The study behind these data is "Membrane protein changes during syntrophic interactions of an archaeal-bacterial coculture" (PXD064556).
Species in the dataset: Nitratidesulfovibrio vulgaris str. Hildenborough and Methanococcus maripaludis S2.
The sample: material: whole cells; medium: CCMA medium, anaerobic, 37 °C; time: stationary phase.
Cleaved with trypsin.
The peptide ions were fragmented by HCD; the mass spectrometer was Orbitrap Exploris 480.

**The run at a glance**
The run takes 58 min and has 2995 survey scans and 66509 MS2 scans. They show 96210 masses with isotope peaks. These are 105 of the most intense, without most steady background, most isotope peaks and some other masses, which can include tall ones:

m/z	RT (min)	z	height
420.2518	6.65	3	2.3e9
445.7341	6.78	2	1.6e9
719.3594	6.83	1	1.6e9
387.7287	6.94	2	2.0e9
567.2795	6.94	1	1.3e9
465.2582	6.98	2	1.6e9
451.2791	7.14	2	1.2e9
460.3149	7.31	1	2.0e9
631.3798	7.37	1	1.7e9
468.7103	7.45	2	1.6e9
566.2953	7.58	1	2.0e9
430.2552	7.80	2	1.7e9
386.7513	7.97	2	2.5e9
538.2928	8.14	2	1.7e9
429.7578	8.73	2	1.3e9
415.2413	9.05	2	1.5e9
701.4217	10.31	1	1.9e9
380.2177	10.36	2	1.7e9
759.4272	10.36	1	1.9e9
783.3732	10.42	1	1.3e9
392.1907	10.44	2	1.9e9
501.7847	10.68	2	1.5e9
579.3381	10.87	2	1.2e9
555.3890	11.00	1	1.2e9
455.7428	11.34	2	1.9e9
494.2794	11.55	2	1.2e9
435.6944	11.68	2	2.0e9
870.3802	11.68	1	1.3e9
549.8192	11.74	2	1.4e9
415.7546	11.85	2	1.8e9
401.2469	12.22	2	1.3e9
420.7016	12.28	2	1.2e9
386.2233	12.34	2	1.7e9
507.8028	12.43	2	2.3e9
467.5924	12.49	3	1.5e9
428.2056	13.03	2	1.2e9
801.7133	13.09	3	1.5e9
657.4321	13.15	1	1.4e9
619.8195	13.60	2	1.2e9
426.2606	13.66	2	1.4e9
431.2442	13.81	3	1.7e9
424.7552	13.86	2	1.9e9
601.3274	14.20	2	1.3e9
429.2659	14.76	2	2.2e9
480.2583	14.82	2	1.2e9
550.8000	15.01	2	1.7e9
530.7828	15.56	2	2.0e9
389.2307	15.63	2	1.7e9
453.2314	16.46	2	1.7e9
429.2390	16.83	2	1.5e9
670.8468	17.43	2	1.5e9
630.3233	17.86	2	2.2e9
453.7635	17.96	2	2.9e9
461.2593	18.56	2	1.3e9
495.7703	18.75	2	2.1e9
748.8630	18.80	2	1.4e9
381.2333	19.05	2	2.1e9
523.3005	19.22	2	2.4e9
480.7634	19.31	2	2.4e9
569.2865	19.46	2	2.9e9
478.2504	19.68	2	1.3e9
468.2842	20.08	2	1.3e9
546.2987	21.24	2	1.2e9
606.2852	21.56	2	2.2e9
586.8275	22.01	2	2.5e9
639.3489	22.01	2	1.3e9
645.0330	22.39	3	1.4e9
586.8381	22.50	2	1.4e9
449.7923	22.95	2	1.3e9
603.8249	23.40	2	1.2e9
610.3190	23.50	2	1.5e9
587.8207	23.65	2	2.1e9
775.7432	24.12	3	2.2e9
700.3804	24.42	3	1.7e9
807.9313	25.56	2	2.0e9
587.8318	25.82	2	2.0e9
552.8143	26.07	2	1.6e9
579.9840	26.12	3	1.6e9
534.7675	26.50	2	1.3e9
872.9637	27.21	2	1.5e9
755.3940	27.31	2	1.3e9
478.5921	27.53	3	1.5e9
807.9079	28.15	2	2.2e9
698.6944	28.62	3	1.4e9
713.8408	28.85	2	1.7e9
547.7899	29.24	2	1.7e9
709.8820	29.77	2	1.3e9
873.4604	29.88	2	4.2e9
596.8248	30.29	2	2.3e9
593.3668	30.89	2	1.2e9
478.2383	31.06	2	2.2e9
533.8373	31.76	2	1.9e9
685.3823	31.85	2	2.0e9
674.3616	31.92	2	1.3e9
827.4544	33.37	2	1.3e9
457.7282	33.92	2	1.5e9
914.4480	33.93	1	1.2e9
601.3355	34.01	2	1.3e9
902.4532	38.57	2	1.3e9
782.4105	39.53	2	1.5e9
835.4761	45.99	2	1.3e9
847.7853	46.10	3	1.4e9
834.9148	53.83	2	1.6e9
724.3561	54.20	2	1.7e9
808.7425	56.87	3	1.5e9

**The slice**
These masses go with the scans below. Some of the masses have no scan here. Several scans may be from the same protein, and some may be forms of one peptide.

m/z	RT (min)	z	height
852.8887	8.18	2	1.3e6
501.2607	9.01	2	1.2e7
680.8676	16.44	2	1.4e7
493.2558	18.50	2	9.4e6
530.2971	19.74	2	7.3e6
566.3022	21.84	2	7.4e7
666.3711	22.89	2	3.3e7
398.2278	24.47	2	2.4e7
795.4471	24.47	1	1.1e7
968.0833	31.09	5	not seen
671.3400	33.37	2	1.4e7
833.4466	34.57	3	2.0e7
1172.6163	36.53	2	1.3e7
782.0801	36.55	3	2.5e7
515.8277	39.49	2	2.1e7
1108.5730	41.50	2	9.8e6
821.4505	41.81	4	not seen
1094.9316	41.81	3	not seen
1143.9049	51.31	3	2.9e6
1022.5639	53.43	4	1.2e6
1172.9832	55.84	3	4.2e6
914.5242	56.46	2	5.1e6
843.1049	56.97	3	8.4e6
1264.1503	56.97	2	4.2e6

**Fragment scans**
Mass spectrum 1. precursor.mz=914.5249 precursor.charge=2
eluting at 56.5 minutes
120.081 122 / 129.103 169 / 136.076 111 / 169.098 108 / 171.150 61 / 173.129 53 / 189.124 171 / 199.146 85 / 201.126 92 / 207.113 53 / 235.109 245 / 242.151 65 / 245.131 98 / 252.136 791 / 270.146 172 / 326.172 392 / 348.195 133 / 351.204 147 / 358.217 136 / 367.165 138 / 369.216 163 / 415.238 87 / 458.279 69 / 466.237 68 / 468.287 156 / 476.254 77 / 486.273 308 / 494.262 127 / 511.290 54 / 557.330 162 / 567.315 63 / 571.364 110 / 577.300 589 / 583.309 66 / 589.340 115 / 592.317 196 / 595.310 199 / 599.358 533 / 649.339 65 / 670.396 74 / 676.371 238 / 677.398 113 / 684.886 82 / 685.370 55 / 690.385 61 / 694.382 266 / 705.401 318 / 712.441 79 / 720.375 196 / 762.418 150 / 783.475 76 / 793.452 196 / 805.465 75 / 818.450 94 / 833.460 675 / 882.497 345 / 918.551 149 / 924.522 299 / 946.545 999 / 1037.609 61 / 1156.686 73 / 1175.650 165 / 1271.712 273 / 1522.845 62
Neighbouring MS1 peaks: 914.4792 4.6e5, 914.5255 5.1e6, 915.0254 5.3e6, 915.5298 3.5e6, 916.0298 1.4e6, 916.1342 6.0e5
Peptide: YALPFLGAIPLDPATVVA
Reliability: 99%
Source protein: Iron-sulfur cluster carrier protein (DVU_1847, Q72AZ3, Nitratidesulfovibrio vulgaris)
Labelled peaks: 120.081 [imm. F] | 136.076 [imm. Y] | 189.124 [y2] | 207.113 [a2] | 235.109 [b2] | 242.151 [int LGA] | 252.136 [int PAT-H2O] | 270.146 [int PAT] | 326.172 [int PLD] | 348.195 [b3] | 358.217 [int LPF] | 369.216 [int PATV] | 415.238 [int PFLG] | 468.287 [int PATVV] | 486.273 [int PFLGA] | 494.262 [int PLDPA] | 557.330 [y6] | 592.317 [b5] | 595.310 [int PLDPAT] | 599.358 [int PFLGAI] | 705.401 [b6] | 762.418 [b7] | 805.465 [a8] | 833.460 [b8] | 882.497 [y9] | 918.551 [a9] | 946.545 [b9] | 1156.686 [b11] | 1271.712 [b12] | 1522.845 [b15-H2O]

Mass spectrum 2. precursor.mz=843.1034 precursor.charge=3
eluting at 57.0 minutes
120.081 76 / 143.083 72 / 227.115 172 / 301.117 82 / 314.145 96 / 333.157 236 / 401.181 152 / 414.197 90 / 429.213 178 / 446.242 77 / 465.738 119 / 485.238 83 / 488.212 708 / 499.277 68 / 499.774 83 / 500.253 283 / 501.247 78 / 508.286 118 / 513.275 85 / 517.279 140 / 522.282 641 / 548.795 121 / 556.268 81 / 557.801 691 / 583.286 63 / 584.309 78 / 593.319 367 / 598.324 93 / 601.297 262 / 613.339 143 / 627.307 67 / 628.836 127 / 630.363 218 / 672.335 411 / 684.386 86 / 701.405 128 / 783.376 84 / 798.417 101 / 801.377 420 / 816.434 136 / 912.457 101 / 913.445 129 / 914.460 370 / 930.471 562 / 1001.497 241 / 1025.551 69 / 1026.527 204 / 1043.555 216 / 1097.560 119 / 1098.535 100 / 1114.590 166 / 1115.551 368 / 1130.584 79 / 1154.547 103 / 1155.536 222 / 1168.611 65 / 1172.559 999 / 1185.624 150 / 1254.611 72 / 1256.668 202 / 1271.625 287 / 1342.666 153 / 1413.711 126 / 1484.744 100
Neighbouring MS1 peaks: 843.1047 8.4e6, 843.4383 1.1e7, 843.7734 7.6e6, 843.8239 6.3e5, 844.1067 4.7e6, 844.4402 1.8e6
Peptide: QGFLALADNIAAAVGNSLEAISSSHA
Reliability: 99%
Source protein: Iron-sulfur cluster carrier protein (DVU_1847, Q72AZ3, Nitratidesulfovibrio vulgaris)
Labelled peaks: 120.081 [imm. F] | 143.083 [int AA] | 227.115 [y2] | 301.117 [int ADN] | 314.145 [y3] | 333.157 [b3] | 401.181 [y4] | 414.197 [int LADN] | 429.213 [b4-NH3] | 446.242 [b4] | 488.212 [y5] | 500.253 [b5-NH3] | 501.247 [y10++] | 517.279 [b5] | 583.286 [y6-H2O] | 601.297 [y6] | 613.339 [b6-NH3] | 627.307 [y13-H2O++] | 630.363 [b6] | 672.335 [y7] | 701.405 [b7] | 798.417 [b8-H2O] | 801.377 [y8] | 816.434 [b8] | 912.457 [b9-H2O] | 913.445 [b9-NH3] | 914.460 [y9] | 930.471 [b9] | 1001.497 [y10] | 1025.551 [b10-H2O] | 1026.527 [b10-NH3] | 1043.555 [b10] | 1097.560 [b11-NH3] | 1114.590 [b11] | 1154.547 [y12-H2O] | 1155.536 [y12-NH3] | 1168.611 [b12-NH3] | 1172.559 [y12] | 1185.624 [b12] | 1254.611 [y13-NH3] | 1256.668 [b13] | 1271.625 [y13] | 1342.666 [y14] | 1413.711 [y15] | 1484.744 [y16]

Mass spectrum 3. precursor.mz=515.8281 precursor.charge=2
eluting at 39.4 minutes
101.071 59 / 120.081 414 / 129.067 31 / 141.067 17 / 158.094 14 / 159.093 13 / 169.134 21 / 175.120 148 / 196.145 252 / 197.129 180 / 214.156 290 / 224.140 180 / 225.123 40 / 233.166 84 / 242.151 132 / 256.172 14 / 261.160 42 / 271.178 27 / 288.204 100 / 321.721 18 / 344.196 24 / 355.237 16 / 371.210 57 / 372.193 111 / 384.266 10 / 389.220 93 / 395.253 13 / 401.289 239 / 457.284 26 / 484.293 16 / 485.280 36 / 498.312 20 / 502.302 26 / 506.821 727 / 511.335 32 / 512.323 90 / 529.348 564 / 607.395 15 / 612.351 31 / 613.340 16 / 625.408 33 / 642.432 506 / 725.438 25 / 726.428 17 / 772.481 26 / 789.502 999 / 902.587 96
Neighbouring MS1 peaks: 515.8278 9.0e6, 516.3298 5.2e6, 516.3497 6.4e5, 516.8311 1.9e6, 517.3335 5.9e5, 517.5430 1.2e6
Peptide: QLFLQLLR
Reliability: 99%
Source protein: Response regulator (DVU_2770, Q727T4, Nitratidesulfovibrio vulgaris)
Labelled peaks: 101.071 [a1] | 120.081 [imm. F] | 158.094 [y1-NH3] | 175.120 [y1] | 214.156 [a2] | 224.140 [b2-H2O] | 225.123 [b2-NH3] | 233.166 [int LF-CO] | 242.151 [b2] | 261.160 [int LF] | 271.178 [y2-NH3] | 288.204 [y2] | 321.721 [y5++] | 355.237 [int LQL] | 371.210 [b3-H2O] | 372.193 [b3-NH3] | 384.266 [y3-NH3] | 389.220 [b3] | 395.253 [y6++] | 401.289 [y3] | 484.293 [b4-H2O] | 485.280 [b4-NH3] | 502.302 [b4] | 506.821 [prec-H2O++] | 511.335 [y4-H2O] | 512.323 [y4-NH3] | 529.348 [y4] | 612.351 [b5-H2O] | 613.340 [b5-NH3] | 625.408 [y5-NH3] | 642.432 [y5] | 725.438 [b6-H2O] | 726.428 [b6-NH3] | 772.481 [y6-NH3] | 789.502 [y6] | 902.587 [y7]

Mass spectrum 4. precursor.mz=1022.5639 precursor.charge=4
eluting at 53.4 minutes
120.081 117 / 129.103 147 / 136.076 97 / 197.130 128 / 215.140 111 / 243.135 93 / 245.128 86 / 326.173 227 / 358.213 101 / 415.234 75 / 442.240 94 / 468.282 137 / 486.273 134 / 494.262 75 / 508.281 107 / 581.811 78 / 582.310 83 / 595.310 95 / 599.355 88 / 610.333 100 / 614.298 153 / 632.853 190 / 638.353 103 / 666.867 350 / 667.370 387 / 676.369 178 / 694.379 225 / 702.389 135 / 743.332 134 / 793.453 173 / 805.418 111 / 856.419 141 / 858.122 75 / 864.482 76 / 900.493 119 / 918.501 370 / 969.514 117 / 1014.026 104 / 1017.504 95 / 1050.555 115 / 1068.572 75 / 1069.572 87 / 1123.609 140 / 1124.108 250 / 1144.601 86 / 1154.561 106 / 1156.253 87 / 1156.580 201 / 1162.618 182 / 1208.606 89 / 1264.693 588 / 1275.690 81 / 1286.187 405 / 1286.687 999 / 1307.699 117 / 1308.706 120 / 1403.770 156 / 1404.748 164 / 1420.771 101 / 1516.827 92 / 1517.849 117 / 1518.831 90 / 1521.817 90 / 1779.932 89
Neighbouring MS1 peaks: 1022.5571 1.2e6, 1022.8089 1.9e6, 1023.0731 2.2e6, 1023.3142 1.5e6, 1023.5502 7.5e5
Peptide: ELAEKYALPFLGAIPLDPATVVAADTGVPVVLLEGDSHAK
Reliability: 90%
Source protein: Iron-sulfur cluster carrier protein (DVU_1847, Q72AZ3, Nitratidesulfovibrio vulgaris)
Labelled peaks: 120.081 [imm. F] | 129.103 [y1-H2O] | 136.076 [imm. Y] | 197.130 [int VP] | 215.140 [a2] | 243.135 [b2] | 245.128 [int PF] | 326.173 [int PLD] | 358.213 [int LPF] | 415.234 [int PFLG] | 442.240 [y4] | 468.282 [int PATVV] | 486.273 [int PFLGA] | 494.262 [int PLDPA] | 508.281 [b9++] | 581.811 [b10++] | 582.310 [b10++ 13C] | 595.310 [int PLDPAT] | 599.355 [int PFLGAI] | 614.298 [y6] | 632.853 [y12++] | 638.353 [b11++] | 666.867 [b12++] | 667.370 [b12++ 13C] | 702.389 [b13++] | 743.332 [y7] | 805.418 [b7] | 856.419 [y8] | 900.493 [b8-H2O] | 918.501 [b8] | 969.514 [y9] | 1050.555 [y10-H2O] | 1068.572 [y10] | 1069.572 [y10 13C] | 1123.609 [y23++] | 1124.108 [y23++ 13C] | 1144.601 [b10-H2O] | 1162.618 [b10] | 1264.693 [y12] | 1275.690 [b11] | 1286.187 [y26++] | 1286.687 [y26++ 13C] | 1403.770 [b13] | 1420.771 [y14] | 1516.827 [b14] | 1521.817 [y15]

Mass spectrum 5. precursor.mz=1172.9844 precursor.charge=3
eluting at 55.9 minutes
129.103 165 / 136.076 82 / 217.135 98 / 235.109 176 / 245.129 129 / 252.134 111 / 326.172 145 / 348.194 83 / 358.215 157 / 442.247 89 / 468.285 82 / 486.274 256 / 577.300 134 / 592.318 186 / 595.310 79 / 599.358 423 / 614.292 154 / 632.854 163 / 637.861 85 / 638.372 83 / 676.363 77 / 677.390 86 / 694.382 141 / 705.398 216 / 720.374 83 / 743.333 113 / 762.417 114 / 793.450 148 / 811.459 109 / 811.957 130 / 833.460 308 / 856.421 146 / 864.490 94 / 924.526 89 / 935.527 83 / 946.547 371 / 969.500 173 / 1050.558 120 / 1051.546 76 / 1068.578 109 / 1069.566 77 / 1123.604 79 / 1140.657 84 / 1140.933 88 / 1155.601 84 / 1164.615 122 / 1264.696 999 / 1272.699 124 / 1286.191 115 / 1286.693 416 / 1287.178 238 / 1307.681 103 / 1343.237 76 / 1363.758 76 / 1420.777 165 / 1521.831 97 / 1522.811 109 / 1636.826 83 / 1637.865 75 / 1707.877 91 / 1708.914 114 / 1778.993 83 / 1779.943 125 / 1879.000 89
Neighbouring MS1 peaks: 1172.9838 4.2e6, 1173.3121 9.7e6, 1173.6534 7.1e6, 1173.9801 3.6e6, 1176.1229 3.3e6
Against scan 4, this peptide measures about 570.30 Da lighter. Recurring here: scan 4's y9, y10, y12, y12++, y14, y15, y23++ and y26++. Shifted by that mass: scan 4's b10 to 592.318 (b5 here), b11 to 705.398 (b6 here), b13 to 833.460 (b8 here), b14 to 946.547 (b9 here).
Peptide: YALPFLGAIPLDPATVVAADTGVPVVLLEGDSHAK
Reliability: 99%
Source protein: Iron-sulfur cluster carrier protein (DVU_1847, Q72AZ3, Nitratidesulfovibrio vulgaris)
Labelled peaks: 129.103 [y1-H2O] | 136.076 [imm. Y] | 217.135 [int PF-CO] | 235.109 [b2] | 245.129 [int PF] | 326.172 [int PLD] | 348.194 [b3] | 358.215 [int LPF] | 442.247 [y4] | 468.285 [int PATVV] | 486.274 [int PFLGA] | 592.318 [b5] | 595.310 [int PLDPAT] | 599.358 [int PFLGAI] | 614.292 [y6] | 632.854 [y12++] | 705.398 [b6] | 743.333 [y7] | 762.417 [b7] | 833.460 [b8] | 856.421 [y8] | 946.547 [b9] | 969.500 [y9] | 1050.558 [y10-H2O] | 1051.546 [y10-NH3] | 1068.578 [y10] | 1123.604 [y23++] | 1264.696 [y12] | 1286.191 [y26++] | 1363.758 [y13] | 1420.777 [y14] | 1521.831 [y15] | 1522.811 [b15-H2O] | 1636.826 [y16] | 1707.877 [y17]

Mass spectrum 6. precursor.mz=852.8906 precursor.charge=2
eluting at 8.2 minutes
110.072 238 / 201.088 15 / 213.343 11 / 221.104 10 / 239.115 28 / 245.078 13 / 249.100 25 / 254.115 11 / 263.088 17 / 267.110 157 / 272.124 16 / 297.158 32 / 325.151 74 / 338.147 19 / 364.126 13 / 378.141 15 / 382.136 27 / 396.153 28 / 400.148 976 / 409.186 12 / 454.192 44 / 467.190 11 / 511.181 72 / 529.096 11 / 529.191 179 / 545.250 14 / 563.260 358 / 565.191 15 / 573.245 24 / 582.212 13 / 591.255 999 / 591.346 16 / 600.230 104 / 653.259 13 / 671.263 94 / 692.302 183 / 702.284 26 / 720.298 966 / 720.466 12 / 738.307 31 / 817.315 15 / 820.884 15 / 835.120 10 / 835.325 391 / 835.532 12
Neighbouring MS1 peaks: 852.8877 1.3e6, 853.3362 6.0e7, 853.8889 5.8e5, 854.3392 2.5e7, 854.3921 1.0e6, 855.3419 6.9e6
Peptide: not identified

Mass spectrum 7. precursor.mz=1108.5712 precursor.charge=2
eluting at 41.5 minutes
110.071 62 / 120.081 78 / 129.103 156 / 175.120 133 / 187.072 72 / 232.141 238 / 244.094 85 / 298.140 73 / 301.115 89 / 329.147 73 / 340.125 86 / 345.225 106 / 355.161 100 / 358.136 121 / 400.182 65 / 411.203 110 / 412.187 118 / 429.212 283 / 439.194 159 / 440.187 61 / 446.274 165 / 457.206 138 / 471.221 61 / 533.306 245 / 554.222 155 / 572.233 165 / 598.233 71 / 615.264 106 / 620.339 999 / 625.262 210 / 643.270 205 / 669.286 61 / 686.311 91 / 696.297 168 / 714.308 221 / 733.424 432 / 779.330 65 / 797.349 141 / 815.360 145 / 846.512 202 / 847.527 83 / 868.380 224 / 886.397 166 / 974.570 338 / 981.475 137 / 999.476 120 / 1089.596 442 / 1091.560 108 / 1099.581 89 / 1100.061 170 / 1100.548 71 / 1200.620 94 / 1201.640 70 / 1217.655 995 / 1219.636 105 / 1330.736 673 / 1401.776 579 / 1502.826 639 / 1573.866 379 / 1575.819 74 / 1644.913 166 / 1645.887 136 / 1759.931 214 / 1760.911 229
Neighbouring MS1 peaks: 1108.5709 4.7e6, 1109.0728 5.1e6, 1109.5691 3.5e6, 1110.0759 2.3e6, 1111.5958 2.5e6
Peptide: GGEGGVDAATAIQDQLISSTLGR
Reliability: 99%
Source protein: Iron-sulfur cluster carrier protein (DVU_1847, Q72AZ3, Nitratidesulfovibrio vulgaris)
Labelled peaks: 175.120 [y1] | 187.072 [int GE] | 232.141 [y2] | 244.094 [b3] | 301.115 [b4] | 329.147 [int GGVD] | 340.125 [b5-H2O] | 345.225 [y3] | 358.136 [b5] | 429.212 [a6] | 439.194 [b6-H2O] | 446.274 [y4] | 457.206 [b6] | 533.306 [y5] | 554.222 [b7-H2O] | 572.233 [b7] | 620.339 [y6] | 625.262 [b8-H2O] | 643.270 [b8] | 686.311 [a9] | 696.297 [b9-H2O] | 714.308 [b9] | 733.424 [y7] | 797.349 [b10-H2O] | 815.360 [b10] | 846.512 [y8] | 868.380 [b11-H2O] | 886.397 [b11] | 974.570 [y9] | 981.475 [b12-H2O] | 999.476 [b12] | 1089.596 [y10] | 1100.061 [prec-NH3++] | 1200.620 [y11-NH3] | 1217.655 [y11] | 1330.736 [y12] | 1401.776 [y13] | 1502.826 [y14] | 1573.866 [y15] | 1644.913 [y16] | 1759.931 [y17]

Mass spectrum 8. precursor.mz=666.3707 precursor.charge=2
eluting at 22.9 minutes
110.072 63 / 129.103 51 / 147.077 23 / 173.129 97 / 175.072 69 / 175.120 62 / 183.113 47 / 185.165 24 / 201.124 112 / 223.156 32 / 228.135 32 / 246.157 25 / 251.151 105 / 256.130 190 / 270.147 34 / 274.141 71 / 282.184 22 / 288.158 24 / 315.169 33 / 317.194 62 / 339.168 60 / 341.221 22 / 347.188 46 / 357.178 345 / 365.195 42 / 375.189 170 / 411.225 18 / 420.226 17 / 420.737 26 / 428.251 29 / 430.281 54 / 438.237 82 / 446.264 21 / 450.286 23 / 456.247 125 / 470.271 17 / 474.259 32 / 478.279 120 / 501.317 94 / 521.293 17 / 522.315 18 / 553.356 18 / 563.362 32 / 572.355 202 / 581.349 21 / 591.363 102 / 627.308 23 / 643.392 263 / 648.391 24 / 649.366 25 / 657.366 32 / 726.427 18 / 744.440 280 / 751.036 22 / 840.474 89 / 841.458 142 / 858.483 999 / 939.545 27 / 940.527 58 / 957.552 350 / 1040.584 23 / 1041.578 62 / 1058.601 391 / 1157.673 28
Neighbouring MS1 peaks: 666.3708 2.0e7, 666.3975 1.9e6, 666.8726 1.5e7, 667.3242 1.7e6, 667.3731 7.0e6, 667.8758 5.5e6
Peptide: SSVTVNTAAALAAR
Reliability: 99%
Source protein: Iron-sulfur cluster carrier protein (DVU_1847, Q72AZ3, Nitratidesulfovibrio vulgaris)
Labelled peaks: 147.077 [a2] | 173.129 [int VT-CO] | 175.072 [b2] | 175.120 [y1] | 183.113 [int VT-H2O] | 201.124 [int VT] | 246.157 [y2] | 256.130 [b3-H2O] | 270.147 [int SVT-H2O] | 274.141 [b3] | 288.158 [int SVT] | 315.169 [int TVN] | 317.194 [y3] | 357.178 [b4-H2O] | 375.189 [b4] | 420.737 [y9-H2O++] | 430.281 [y4] | 446.264 [a5] | 456.247 [b5-H2O] | 470.271 [y10-H2O++] | 474.259 [b5] | 501.317 [y5] | 521.293 [y11-NH3++] | 572.355 [y6] | 643.392 [y7] | 657.366 [prec-H2O++] | 726.427 [y8-H2O] | 744.440 [y8] | 840.474 [y9-H2O] | 841.458 [y9-NH3] | 858.483 [y9] | 939.545 [y10-H2O] | 940.527 [y10-NH3] | 957.552 [y10] | 1040.584 [y11-H2O] | 1041.578 [y11-NH3] | 1058.601 [y11] | 1157.673 [y12]

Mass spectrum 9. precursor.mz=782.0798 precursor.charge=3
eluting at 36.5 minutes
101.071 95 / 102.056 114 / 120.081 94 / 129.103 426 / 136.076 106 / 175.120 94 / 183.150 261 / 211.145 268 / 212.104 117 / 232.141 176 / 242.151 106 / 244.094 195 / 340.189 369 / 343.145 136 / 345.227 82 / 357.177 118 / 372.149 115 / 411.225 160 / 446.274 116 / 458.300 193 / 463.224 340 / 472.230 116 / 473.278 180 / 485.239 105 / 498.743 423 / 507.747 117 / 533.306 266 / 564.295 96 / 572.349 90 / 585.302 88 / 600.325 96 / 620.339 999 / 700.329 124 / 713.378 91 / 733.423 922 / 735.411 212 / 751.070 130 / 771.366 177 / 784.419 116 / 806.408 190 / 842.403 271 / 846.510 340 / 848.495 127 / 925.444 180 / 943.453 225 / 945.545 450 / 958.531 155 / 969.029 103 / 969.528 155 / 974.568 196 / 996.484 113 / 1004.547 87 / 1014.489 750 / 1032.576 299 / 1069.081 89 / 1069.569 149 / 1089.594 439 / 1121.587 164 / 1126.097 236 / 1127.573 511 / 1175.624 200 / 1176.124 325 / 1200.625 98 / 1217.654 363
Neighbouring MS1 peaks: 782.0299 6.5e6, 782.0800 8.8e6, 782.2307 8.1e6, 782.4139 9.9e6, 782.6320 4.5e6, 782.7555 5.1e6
Relative to scan 7, this peptide measures about 128.09 Da heavier. The peaks in common include scan 7's y4, y5, y6, y7, y8, y9, y10 and y11. Moved by the same mass: scan 7's b6 to 585.302 (b7 here), b7 to 700.329 (b8 here), b8 to 771.366 (b9 here), b9 to 842.403 (b10 here), b10 to 943.453 (b11 here).
Peptide: KGGEGGVDAATAIQDQLISSTLGR
Reliability: 99%
Source protein: Iron-sulfur cluster carrier protein (DVU_1847, Q72AZ3, Nitratidesulfovibrio vulgaris)
Labelled peaks: 101.071 [imm. Q] | 102.056 [imm. E] | 175.120 [y1] | 232.141 [y2] | 242.151 [int IQ] | 244.094 [int QD] | 345.227 [y3] | 357.177 [int IQD] | 446.274 [y4] | 463.224 [b11-H2O++] | 472.230 [b11++] | 485.239 [int IQDQ] | 498.743 [b12-H2O++] | 507.747 [b12++] | 533.306 [y5] | 564.295 [b13++] | 585.302 [b7] | 600.325 [y11-H2O++] | 620.339 [y6] | 700.329 [b8] | 733.423 [y7] | 771.366 [b9] | 806.408 [b17++] | 842.403 [b10] | 846.510 [y8] | 925.444 [b11-H2O] | 943.453 [b11] | 974.568 [y9] | 996.484 [b12-H2O] | 1014.489 [b12] | 1089.594 [y10] | 1127.573 [b13] | 1200.625 [y11-NH3] | 1217.654 [y11]
Probable co-eluting peptide: VKYEDKISLYDAKGNLVAENVPLEAISPLYNPTIK [z=5] - 458.300 [y4] | 735.411 [y6] | 848.495 [y7] | 945.545 [y8] | 1032.576 [y9]

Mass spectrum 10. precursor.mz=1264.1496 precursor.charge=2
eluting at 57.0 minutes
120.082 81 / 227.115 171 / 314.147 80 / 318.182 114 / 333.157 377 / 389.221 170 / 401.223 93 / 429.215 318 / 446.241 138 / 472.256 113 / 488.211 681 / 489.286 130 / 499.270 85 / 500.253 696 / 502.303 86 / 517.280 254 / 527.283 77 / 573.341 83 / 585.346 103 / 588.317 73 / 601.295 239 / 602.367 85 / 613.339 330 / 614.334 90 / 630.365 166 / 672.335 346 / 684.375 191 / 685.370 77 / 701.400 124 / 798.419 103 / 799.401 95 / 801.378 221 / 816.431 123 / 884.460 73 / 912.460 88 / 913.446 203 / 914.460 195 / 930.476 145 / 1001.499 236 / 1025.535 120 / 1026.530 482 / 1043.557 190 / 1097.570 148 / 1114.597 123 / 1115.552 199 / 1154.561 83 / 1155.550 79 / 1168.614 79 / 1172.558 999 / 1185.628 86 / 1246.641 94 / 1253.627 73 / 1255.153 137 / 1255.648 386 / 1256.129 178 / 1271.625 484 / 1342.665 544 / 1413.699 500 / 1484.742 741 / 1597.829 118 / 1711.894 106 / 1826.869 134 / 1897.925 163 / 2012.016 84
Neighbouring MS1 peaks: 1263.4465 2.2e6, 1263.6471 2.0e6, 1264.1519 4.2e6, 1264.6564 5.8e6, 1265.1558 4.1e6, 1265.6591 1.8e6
The same neutral mass as scan 2, at another charge and at about the same time. Recurring here: that scan's y8, y9, y10, y12, y13, y14, y15 and y16.
Peptide: QGFLALADNIAAAVGNSLEAISSSHA
Reliability: 99%
Source protein: Iron-sulfur cluster carrier protein (DVU_1847, Q72AZ3, Nitratidesulfovibrio vulgaris)
Labelled peaks: 120.082 [imm. F] | 227.115 [y2] | 314.147 [y3] | 318.182 [int GFL] | 333.157 [b3] | 389.221 [int GFLA] | 429.215 [b4-NH3] | 446.241 [b4] | 488.211 [y5] | 489.286 [a5] | 499.270 [b5-H2O] | 500.253 [b5-NH3] | 517.280 [b5] | 601.295 [y6] | 602.367 [a6] | 613.339 [b6-NH3] | 630.365 [b6] | 672.335 [y7] | 684.375 [b7-NH3] | 701.400 [b7] | 798.419 [b8-H2O] | 801.378 [y8] | 816.431 [b8] | 912.460 [b9-H2O] | 913.446 [b9-NH3] | 914.460 [y9] | 930.476 [b9] | 1001.499 [y10] | 1025.535 [b10-H2O] | 1026.530 [b10-NH3] | 1043.557 [b10] | 1097.570 [b11-NH3] | 1114.597 [b11] | 1154.561 [y12-H2O] | 1168.614 [b12-NH3] | 1172.558 [y12] | 1185.628 [b12] | 1253.627 [y13-H2O] | 1255.153 [prec-H2O++] | 1255.648 [prec-NH3++] | 1271.625 [y13] | 1342.665 [y14] | 1413.699 [y15] | 1484.742 [y16] | 1597.829 [y17] | 1897.925 [y20]

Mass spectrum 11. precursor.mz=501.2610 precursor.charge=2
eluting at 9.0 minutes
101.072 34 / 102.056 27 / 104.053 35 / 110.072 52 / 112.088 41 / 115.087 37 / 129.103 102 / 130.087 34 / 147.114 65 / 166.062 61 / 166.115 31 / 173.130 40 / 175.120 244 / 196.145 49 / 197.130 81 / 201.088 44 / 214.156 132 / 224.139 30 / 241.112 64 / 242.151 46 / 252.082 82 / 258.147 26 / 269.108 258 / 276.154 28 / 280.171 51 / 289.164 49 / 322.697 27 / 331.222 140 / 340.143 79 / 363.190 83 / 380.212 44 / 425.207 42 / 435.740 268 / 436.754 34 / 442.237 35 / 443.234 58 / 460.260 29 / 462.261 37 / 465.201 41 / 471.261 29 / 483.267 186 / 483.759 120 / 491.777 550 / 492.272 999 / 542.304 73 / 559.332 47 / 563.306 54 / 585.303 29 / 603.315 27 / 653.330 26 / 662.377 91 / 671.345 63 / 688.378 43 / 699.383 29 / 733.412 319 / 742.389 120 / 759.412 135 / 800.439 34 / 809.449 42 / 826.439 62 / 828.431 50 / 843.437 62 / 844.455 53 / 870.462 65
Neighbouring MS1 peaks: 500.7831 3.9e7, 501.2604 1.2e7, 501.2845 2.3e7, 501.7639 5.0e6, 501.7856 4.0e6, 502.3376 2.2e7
Peptide: MHAVTVSEK
Reliability: 99%
Source protein: 6-carboxy-5,6,7,8-tetrahydropterin synthase (DVU_1352, Q72CD1, Nitratidesulfovibrio vulgaris)
Labelled peaks: 102.056 [imm. E] | 104.053 [imm. M] | 110.072 [imm. H] | 129.103 [y1-H2O] | 130.087 [y1-NH3] | 147.114 [y1] | 241.112 [a2] | 258.147 [y2-H2O] | 269.108 [b2] | 276.154 [y2] | 340.143 [b3] | 363.190 [y3] | 435.740 [y8++] | 462.261 [y4] | 563.306 [y5] | 662.377 [y6] | 733.412 [y7]

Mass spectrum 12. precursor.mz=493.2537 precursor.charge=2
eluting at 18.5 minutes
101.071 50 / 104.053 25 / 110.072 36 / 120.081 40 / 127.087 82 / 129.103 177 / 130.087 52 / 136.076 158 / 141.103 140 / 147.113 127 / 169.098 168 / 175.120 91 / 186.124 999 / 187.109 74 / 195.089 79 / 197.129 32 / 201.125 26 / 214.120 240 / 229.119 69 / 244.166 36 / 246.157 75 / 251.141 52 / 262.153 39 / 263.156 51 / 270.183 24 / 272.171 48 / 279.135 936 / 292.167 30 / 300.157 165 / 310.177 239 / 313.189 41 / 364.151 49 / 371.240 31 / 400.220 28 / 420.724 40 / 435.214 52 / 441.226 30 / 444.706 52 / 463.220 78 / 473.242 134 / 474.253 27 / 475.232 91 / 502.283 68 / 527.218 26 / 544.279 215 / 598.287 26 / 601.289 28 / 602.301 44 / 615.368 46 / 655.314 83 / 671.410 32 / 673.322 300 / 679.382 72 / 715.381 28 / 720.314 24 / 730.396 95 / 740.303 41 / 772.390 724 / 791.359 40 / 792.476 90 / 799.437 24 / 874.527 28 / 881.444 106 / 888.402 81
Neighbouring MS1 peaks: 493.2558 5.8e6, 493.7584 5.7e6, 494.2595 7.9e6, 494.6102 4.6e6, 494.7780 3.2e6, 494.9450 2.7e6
Peptide: NVVEAYYK
Reliability: 99%
Source protein: Response regulator (DVU_2770, Q727T4, Nitratidesulfovibrio vulgaris)
Labelled peaks: 129.103 [y1-H2O] | 130.087 [y1-NH3] | 136.076 [imm. Y] | 147.113 [y1] | 186.124 [a2] | 201.125 [int VE-CO] | 214.120 [b2] | 229.119 [int VE] | 292.167 [y2-H2O] | 300.157 [int VEA] | 310.177 [y2] | 313.189 [b3] | 364.151 [int EAY] | 463.220 [int VEAY] | 473.242 [y3] | 527.218 [int EAYY] | 544.279 [y4] | 655.314 [y5-H2O] | 673.322 [y5] | 772.390 [y6]

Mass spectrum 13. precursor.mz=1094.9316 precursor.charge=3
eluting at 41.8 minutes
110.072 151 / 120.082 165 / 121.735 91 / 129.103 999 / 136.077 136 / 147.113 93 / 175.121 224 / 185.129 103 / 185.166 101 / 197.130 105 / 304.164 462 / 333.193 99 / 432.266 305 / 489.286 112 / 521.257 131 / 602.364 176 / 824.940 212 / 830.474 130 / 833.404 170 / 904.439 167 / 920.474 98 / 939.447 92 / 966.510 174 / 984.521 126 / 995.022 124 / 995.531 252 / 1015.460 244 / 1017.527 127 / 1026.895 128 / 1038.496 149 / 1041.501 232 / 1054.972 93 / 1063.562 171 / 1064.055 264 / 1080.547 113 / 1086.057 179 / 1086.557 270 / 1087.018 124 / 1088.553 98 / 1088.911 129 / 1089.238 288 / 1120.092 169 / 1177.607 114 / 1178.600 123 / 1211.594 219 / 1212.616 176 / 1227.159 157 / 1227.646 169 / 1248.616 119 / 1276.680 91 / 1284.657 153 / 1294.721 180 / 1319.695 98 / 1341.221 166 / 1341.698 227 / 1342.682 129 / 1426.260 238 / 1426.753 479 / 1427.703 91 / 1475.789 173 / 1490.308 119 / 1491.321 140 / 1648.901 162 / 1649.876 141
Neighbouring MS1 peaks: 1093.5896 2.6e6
Peptide: GFKVGILDVDIHGPSVPNLLGLHATLEADER
Reliability: 99%
Source protein: Iron-sulfur cluster carrier protein (DVU_1847, Q72AZ3, Nitratidesulfovibrio vulgaris)
Labelled peaks: 110.072 [imm. H] | 120.082 [imm. F] | 175.121 [y1] | 197.130 [int VP] | 304.164 [y2] | 333.193 [b3] | 432.266 [b4] | 489.286 [b5] | 521.257 [y9++] | 602.364 [b6] | 824.940 [y15++] | 830.474 [b8] | 833.404 [y7] | 904.439 [y8] | 966.510 [y18++] | 995.022 [y19++] | 995.531 [y19++ 13C] | 1026.895 [y29+++] | 1041.501 [y9] | 1063.562 [y20++] | 1064.055 [y20++ 13C] | 1088.911 [prec-H2O+++] | 1089.238 [prec-NH3+++] | 1120.092 [y21++] | 1177.607 [y22++] | 1211.594 [y11] | 1227.159 [y23++] | 1276.680 [b12-H2O] | 1284.657 [y24++] | 1294.721 [b12] | 1341.221 [y25++] | 1426.260 [y27++] | 1426.753 [y27++ 13C] | 1475.789 [y28++] | 1490.308 [b29++]

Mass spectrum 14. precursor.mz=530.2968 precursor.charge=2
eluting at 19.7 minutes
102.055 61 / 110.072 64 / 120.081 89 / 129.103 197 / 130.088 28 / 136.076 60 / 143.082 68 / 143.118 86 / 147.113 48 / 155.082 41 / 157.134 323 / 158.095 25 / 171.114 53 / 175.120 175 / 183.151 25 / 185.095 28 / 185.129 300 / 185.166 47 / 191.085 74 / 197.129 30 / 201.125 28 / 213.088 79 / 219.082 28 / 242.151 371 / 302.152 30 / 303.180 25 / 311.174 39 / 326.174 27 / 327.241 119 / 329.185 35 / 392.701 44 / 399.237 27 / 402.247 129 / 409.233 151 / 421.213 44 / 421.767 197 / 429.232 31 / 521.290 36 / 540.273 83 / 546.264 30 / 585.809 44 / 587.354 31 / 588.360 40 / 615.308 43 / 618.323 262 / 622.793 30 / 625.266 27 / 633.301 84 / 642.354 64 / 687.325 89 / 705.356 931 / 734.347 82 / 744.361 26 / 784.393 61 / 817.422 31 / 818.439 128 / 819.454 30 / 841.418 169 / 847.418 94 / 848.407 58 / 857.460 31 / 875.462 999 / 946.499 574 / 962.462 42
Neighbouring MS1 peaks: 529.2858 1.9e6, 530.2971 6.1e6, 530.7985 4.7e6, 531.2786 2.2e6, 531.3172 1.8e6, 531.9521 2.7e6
Peptide: IAGLSSEGGLR
Reliability: 99%
Source protein: Biotin--acetyl-CoA-carboxylase ligase (DVU_1835, Q72B05, Nitratidesulfovibrio vulgaris)
Labelled peaks: 102.055 [imm. E] | 143.118 [int GL-CO] | 157.134 [a2] | 158.095 [y1-NH3] | 171.114 [int GL] | 175.120 [y1] | 185.129 [b2] | 201.125 [int LS] | 242.151 [b3] | 329.185 [int AGLS] | 402.247 [y4] | 429.232 [y9-H2O++] | 521.290 [prec-H2O++] | 618.323 [y6] | 705.356 [y7] | 818.439 [y8] | 875.462 [y9] | 946.499 [y10]

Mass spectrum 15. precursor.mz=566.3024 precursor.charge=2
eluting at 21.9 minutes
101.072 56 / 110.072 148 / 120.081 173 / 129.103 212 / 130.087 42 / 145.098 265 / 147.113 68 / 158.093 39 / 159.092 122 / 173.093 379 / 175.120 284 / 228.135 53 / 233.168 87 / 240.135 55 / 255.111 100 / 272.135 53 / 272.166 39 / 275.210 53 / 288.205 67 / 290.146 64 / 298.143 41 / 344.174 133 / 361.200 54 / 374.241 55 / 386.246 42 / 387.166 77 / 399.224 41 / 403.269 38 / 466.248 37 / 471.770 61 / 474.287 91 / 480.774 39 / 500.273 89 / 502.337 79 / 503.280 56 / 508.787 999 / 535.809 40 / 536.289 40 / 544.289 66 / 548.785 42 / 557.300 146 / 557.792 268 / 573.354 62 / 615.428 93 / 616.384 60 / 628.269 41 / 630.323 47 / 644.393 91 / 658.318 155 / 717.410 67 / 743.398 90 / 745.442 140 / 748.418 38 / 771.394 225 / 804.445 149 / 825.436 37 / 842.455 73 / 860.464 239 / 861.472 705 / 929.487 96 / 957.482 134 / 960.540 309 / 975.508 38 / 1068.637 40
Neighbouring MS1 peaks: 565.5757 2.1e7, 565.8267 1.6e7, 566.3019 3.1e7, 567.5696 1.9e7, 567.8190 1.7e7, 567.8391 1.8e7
Peptide: DRDTAVLWR
Reliability: 99%
Source protein: Iron-sulfur cluster carrier protein (DVU_1847, Q72AZ3, Nitratidesulfovibrio vulgaris)
Labelled peaks: 158.093 [y1-NH3] | 159.092 [imm. W] | 175.120 [y1] | 255.111 [b2-NH3] | 272.135 [b2] | 344.174 [y2-NH3] | 361.200 [y2] | 387.166 [b3] | 474.287 [y3] | 500.273 [y8-NH3++] | 508.787 [y8++] | 557.300 [prec-H2O++] | 557.792 [prec-NH3++] | 573.354 [y4] | 630.323 [a6] | 644.393 [y5] | 658.318 [b6] | 745.442 [y6] | 771.394 [b7] | 842.455 [y7-H2O] | 860.464 [y7] | 929.487 [a8] | 957.482 [b8]
Probable co-eluting peptide: TAVGSTLENLK [z=2] - 147.113 [y1] | 173.093 [b2] | 374.241 [y3] | 804.445 [y7] | 861.472 [y8] | 960.540 [y9]

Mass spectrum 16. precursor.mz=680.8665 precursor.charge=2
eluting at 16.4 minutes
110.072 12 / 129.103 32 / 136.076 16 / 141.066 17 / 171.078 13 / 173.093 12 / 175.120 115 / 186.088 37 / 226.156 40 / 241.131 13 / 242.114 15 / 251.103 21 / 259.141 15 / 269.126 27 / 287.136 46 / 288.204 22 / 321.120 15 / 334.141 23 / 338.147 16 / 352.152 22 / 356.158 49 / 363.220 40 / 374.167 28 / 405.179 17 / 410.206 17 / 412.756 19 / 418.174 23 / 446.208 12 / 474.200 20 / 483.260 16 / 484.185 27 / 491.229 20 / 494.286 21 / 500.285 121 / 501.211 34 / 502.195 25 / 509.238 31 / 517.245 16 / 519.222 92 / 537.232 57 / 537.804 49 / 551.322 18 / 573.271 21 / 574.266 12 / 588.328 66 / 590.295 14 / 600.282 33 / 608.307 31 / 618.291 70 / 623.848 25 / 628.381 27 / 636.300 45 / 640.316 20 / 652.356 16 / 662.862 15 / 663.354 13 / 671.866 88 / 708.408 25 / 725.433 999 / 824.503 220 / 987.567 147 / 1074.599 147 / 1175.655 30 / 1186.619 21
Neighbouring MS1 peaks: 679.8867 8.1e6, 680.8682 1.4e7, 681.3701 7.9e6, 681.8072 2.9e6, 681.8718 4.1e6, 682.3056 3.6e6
Peptide: GGATSYVPKPIDR
Reliability: 99%
Source protein: Response regulator (DVU_2770, Q727T4, Nitratidesulfovibrio vulgaris)
Labelled peaks: 136.076 [imm. Y] | 173.093 [int AT] | 175.120 [y1] | 186.088 [b3] | 226.156 [int PK] | 251.103 [int SY] | 259.141 [a4] | 269.126 [b4-H2O] | 287.136 [b4] | 334.141 [int TSY-H2O] | 352.152 [int TSY] | 356.158 [b5-H2O] | 363.220 [y6++] | 374.167 [b5] | 412.756 [y7++] | 483.260 [y4-NH3] | 494.286 [y8++] | 500.285 [y4] | 509.238 [a6] | 519.222 [b6-H2O] | 537.232 [b6] | 537.804 [y9++] | 551.322 [int PKPID] | 588.328 [y10++] | 608.307 [a7] | 618.291 [b7-H2O] | 623.848 [y11++] | 628.381 [y5] | 636.300 [b7] | 652.356 [y12++] | 671.866 [prec-H2O++] | 708.408 [y6-NH3] | 725.433 [y6] | 824.503 [y7] | 987.567 [y8] | 1074.599 [y9] | 1175.655 [y10] | 1186.619 [b12]

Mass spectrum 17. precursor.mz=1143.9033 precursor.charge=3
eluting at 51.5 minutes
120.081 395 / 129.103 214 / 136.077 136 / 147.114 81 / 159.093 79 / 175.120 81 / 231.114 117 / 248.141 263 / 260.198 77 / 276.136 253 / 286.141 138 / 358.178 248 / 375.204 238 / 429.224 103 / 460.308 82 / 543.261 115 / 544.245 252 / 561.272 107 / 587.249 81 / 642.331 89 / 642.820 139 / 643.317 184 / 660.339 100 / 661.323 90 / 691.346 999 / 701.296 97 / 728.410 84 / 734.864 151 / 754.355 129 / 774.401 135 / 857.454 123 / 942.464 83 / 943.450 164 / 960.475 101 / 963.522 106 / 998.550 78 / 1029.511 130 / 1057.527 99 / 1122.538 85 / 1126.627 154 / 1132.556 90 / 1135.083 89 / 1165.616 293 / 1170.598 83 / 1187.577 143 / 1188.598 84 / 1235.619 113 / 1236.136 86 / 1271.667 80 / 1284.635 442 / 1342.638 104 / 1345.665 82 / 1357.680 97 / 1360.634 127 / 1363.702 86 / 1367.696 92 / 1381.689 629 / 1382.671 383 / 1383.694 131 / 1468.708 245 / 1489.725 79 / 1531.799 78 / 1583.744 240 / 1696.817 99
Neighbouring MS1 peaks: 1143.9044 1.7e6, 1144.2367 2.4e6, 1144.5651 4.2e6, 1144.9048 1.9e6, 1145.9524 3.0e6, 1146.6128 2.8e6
Peptide: QFVADVNWGDLDFLLIDSPPGTGDEHMTVLK
Reliability: 99%
Source protein: Iron-sulfur cluster carrier protein (DVU_1847, Q72AZ3, Nitratidesulfovibrio vulgaris)
Labelled peaks: 120.081 [imm. F] | 129.103 [y1-H2O] | 147.114 [y1] | 159.093 [imm. W] | 248.141 [a2] | 260.198 [y2] | 276.136 [b2] | 286.141 [int VAD] | 358.178 [b3-NH3] | 375.204 [b3] | 460.308 [y4] | 543.261 [b5-H2O] | 544.245 [b5-NH3] | 561.272 [b5] | 642.331 [b6-H2O] | 642.820 [y12++] | 643.317 [b6-NH3] | 660.339 [b6] | 691.346 [y13++] | 728.410 [y6] | 734.864 [y14++] | 857.454 [y7] | 942.464 [b8-H2O] | 943.450 [b8-NH3] | 960.475 [b8] | 1029.511 [y9] | 1187.577 [y11] | 1235.619 [y23++] | 1284.635 [y12] | 1360.634 [b12] | 1381.689 [y13] | 1468.708 [y14] | 1583.744 [y15] | 1696.817 [y16]

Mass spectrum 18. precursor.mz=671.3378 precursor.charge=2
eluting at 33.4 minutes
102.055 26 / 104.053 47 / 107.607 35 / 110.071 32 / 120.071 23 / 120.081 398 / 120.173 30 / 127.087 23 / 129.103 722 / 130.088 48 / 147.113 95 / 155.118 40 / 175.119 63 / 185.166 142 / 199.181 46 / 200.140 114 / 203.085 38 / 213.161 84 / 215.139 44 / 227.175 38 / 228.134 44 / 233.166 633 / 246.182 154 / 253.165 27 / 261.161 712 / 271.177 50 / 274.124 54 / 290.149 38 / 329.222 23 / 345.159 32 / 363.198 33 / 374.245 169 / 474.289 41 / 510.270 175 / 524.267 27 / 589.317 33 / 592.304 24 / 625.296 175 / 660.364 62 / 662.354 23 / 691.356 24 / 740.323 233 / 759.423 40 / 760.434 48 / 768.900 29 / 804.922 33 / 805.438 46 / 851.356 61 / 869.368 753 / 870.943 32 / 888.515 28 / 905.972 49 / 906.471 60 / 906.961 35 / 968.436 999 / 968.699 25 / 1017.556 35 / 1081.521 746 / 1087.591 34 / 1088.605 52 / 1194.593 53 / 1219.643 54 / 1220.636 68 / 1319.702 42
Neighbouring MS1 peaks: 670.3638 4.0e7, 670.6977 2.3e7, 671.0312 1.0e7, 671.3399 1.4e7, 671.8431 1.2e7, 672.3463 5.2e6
Peptide: FLIVEDDFTSR
Reliability: 90%
Source protein: Response regulator (DVU_2770, Q727T4, Nitratidesulfovibrio vulgaris)
Labelled peaks: 102.055 [imm. E] | 120.081 [imm. F] | 175.119 [y1] | 185.166 [int IV-CO] | 199.181 [int LI-CO] | 213.161 [int IV] | 227.175 [int LI] | 233.166 [a2] | 261.161 [b2] | 363.198 [y3] | 374.245 [b3] | 510.270 [y4] | 625.296 [y5] | 740.323 [y6] | 851.356 [y7-H2O] | 869.368 [y7] | 968.436 [y8] | 1081.521 [y9] | 1194.593 [y10]

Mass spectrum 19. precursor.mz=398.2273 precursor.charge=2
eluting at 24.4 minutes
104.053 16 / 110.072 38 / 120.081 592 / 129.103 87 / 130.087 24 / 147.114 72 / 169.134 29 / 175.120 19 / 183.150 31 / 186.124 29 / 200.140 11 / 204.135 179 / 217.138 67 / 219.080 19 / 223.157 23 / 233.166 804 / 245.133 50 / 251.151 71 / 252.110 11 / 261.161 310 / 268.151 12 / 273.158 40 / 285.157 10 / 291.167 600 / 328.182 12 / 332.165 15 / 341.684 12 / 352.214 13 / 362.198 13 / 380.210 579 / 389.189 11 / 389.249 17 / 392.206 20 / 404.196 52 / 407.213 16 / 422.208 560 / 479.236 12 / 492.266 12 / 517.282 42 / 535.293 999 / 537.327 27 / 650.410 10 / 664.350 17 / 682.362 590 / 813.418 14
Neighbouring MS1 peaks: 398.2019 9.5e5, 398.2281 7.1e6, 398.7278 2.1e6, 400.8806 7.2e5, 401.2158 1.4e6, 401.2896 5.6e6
Peptide: LFIMSGK
Reliability: 99%
Source protein: Iron-sulfur cluster carrier protein (DVU_1847, Q72AZ3, Nitratidesulfovibrio vulgaris)
Labelled peaks: 104.053 [imm. M] | 120.081 [imm. F] | 129.103 [y1-H2O] | 130.087 [y1-NH3] | 147.114 [y1] | 186.124 [y2-H2O] | 204.135 [y2] | 217.138 [int IM-CO] | 219.080 [int MS] | 233.166 [a2] | 245.133 [int IM] | 261.161 [b2] | 268.151 [y5++] | 273.158 [y3-H2O] | 291.167 [y3] | 332.165 [int IMS] | 341.684 [y6++] | 389.189 [int IMSG] | 404.196 [y4-H2O] | 422.208 [y4] | 479.236 [int FIMS] | 517.282 [y5-H2O] | 535.293 [y5] | 664.350 [y6-H2O] | 682.362 [y6]

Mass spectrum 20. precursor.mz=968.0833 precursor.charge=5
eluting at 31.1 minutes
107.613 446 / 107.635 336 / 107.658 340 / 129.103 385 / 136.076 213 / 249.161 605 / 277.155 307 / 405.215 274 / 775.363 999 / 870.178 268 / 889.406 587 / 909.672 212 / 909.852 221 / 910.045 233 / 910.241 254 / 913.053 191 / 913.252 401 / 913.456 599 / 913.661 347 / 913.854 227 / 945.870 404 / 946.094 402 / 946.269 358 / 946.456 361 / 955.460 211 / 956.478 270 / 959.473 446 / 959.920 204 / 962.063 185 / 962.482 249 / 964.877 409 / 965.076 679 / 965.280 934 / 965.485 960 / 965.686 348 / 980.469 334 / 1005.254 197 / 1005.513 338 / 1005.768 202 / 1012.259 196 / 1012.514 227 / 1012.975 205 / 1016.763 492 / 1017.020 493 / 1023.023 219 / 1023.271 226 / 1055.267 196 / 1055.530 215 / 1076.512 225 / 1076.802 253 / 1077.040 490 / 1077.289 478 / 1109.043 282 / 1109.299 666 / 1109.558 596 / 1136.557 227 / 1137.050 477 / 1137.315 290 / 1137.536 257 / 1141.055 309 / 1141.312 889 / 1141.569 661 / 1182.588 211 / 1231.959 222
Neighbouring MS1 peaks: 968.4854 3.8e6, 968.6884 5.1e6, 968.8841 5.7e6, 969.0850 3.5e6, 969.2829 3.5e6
Peptide: no peptide assigned

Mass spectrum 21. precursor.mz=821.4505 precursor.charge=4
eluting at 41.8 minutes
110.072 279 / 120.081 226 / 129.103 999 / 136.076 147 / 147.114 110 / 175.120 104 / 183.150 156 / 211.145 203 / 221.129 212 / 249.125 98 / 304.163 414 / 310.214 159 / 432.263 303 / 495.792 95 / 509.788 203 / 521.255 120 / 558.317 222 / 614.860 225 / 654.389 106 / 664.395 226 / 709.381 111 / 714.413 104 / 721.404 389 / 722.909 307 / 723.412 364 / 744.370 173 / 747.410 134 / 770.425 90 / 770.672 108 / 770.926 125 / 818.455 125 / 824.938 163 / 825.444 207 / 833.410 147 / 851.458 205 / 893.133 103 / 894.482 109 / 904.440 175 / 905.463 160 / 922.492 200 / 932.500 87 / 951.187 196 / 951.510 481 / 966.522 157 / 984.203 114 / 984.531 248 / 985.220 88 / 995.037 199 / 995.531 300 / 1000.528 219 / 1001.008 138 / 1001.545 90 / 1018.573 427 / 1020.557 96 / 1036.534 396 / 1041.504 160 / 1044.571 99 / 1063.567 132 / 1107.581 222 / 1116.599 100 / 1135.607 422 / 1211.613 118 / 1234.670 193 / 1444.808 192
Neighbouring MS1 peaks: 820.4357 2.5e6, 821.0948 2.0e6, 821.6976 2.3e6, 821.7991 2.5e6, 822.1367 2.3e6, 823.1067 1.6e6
The same neutral mass as scan 13, at another charge and at about the same time. Shared peaks include that scan's y8, y9, y9++, y11, y15++, y18++, y19++ and y20++.
Peptide: GFKVGILDVDIHGPSVPNLLGLHATLEADER
Reliability: 90%
Source protein: Iron-sulfur cluster carrier protein (DVU_1847, Q72AZ3, Nitratidesulfovibrio vulgaris)
Labelled peaks: 110.072 [imm. H] | 120.081 [imm. F] | 175.120 [y1] | 304.163 [y2] | 432.263 [b4] | 521.255 [y9++] | 709.381 [y20+++] | 770.425 [y29++++] | 770.672 [y29++++ 13C] | 770.926 [y29++++ 13C2] | 824.938 [y15++] | 825.444 [y15++ 13C] | 833.410 [y7] | 894.482 [y25+++] | 904.440 [y8] | 951.187 [y27+++] | 966.522 [y18++] | 984.203 [y28+++] | 984.531 [y28+++ 13C] | 995.037 [y19++] | 995.531 [y19++ 13C] | 1041.504 [y9] | 1044.571 [b10] | 1063.567 [y20++] | 1211.613 [y11]
Probable co-eluting peptide: GHKIEGVPSLPLVVNAEFESLVK [z=3] - 147.114 [y1] | 721.404 [b7] | 818.455 [b8] | 851.458 [y7] | 922.492 [y8] | 1018.573 [b10] | 1036.534 [y9] | 1135.607 [y10]

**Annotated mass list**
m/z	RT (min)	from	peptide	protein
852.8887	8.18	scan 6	no label	-
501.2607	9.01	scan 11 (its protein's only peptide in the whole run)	MHAVTVSEK	6-carboxy-5,6,7,8-tetrahydropterin synthase (Q72CD1) (rests on one peptide)
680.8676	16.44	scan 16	GGATSYVPKPIDR	Response regulator (Q727T4)
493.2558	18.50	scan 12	NVVEAYYK	Response regulator (Q727T4)
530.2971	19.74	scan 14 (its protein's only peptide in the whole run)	IAGLSSEGGLR	Biotin--acetyl-CoA-carboxylase ligase (Q72B05) (rests on one peptide)
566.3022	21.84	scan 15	DRDTAVLWR	Iron-sulfur cluster carrier protein (Q72AZ3)
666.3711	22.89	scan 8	SSVTVNTAAALAAR	Iron-sulfur cluster carrier protein (Q72AZ3)
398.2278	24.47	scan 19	LFIMSGK	Iron-sulfur cluster carrier protein (Q72AZ3)
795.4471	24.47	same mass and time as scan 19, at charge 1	LFIMSGK	Iron-sulfur cluster carrier protein (Q72AZ3)
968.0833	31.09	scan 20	no label	-
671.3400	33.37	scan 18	FLIVEDDFTSR	Response regulator (Q727T4)
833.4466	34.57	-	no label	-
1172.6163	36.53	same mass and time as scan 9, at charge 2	KGGEGGVDAATAIQDQLISSTLGR	Iron-sulfur cluster carrier protein (Q72AZ3)
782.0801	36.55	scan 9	KGGEGGVDAATAIQDQLISSTLGR	Iron-sulfur cluster carrier protein (Q72AZ3)
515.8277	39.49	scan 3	QLFLQLLR	Response regulator (Q727T4)
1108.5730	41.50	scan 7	GGEGGVDAATAIQDQLISSTLGR	Iron-sulfur cluster carrier protein (Q72AZ3)
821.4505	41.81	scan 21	GFKVGILDVDIHGPSVPNLLGLHATLEADER	Iron-sulfur cluster carrier protein (Q72AZ3)
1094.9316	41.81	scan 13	GFKVGILDVDIHGPSVPNLLGLHATLEADER	Iron-sulfur cluster carrier protein (Q72AZ3)
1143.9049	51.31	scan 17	QFVADVNWGDLDFLLIDSPPGTGDEHMTVLK	Iron-sulfur cluster carrier protein (Q72AZ3)
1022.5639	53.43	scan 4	ELAEKYALPFLGAIPLDPATVVAADTGVPVVLLEGDSHAK	Iron-sulfur cluster carrier protein (Q72AZ3)
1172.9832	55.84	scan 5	YALPFLGAIPLDPATVVAADTGVPVVLLEGDSHAK	Iron-sulfur cluster carrier protein (Q72AZ3)
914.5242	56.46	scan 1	YALPFLGAIPLDPATVVA	Iron-sulfur cluster carrier protein (Q72AZ3)
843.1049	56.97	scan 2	QGFLALADNIAAAVGNSLEAISSSHA	Iron-sulfur cluster carrier protein (Q72AZ3)
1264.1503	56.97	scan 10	QGFLALADNIAAAVGNSLEAISSSHA	Iron-sulfur cluster carrier protein (Q72AZ3)

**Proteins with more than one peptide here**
- Scans 1, 2, 4, 5, 7, 8, 9, 10, 13, 15, 17, 19 and 21: 11 peptides of Iron-sulfur cluster carrier protein (DVU_1847, Q72AZ3, Nitratidesulfovibrio vulgaris). These scans cover residues 12-35, 40-46, 52-96, 120-128, 138-168 and 232-297 of its 297 residues.
- Scans 3, 12, 16 and 18: 4 peptides of Response regulator (DVU_2770, Q727T4, Nitratidesulfovibrio vulgaris). These scans cover residues 3-13 and 98-126 of its 132 residues.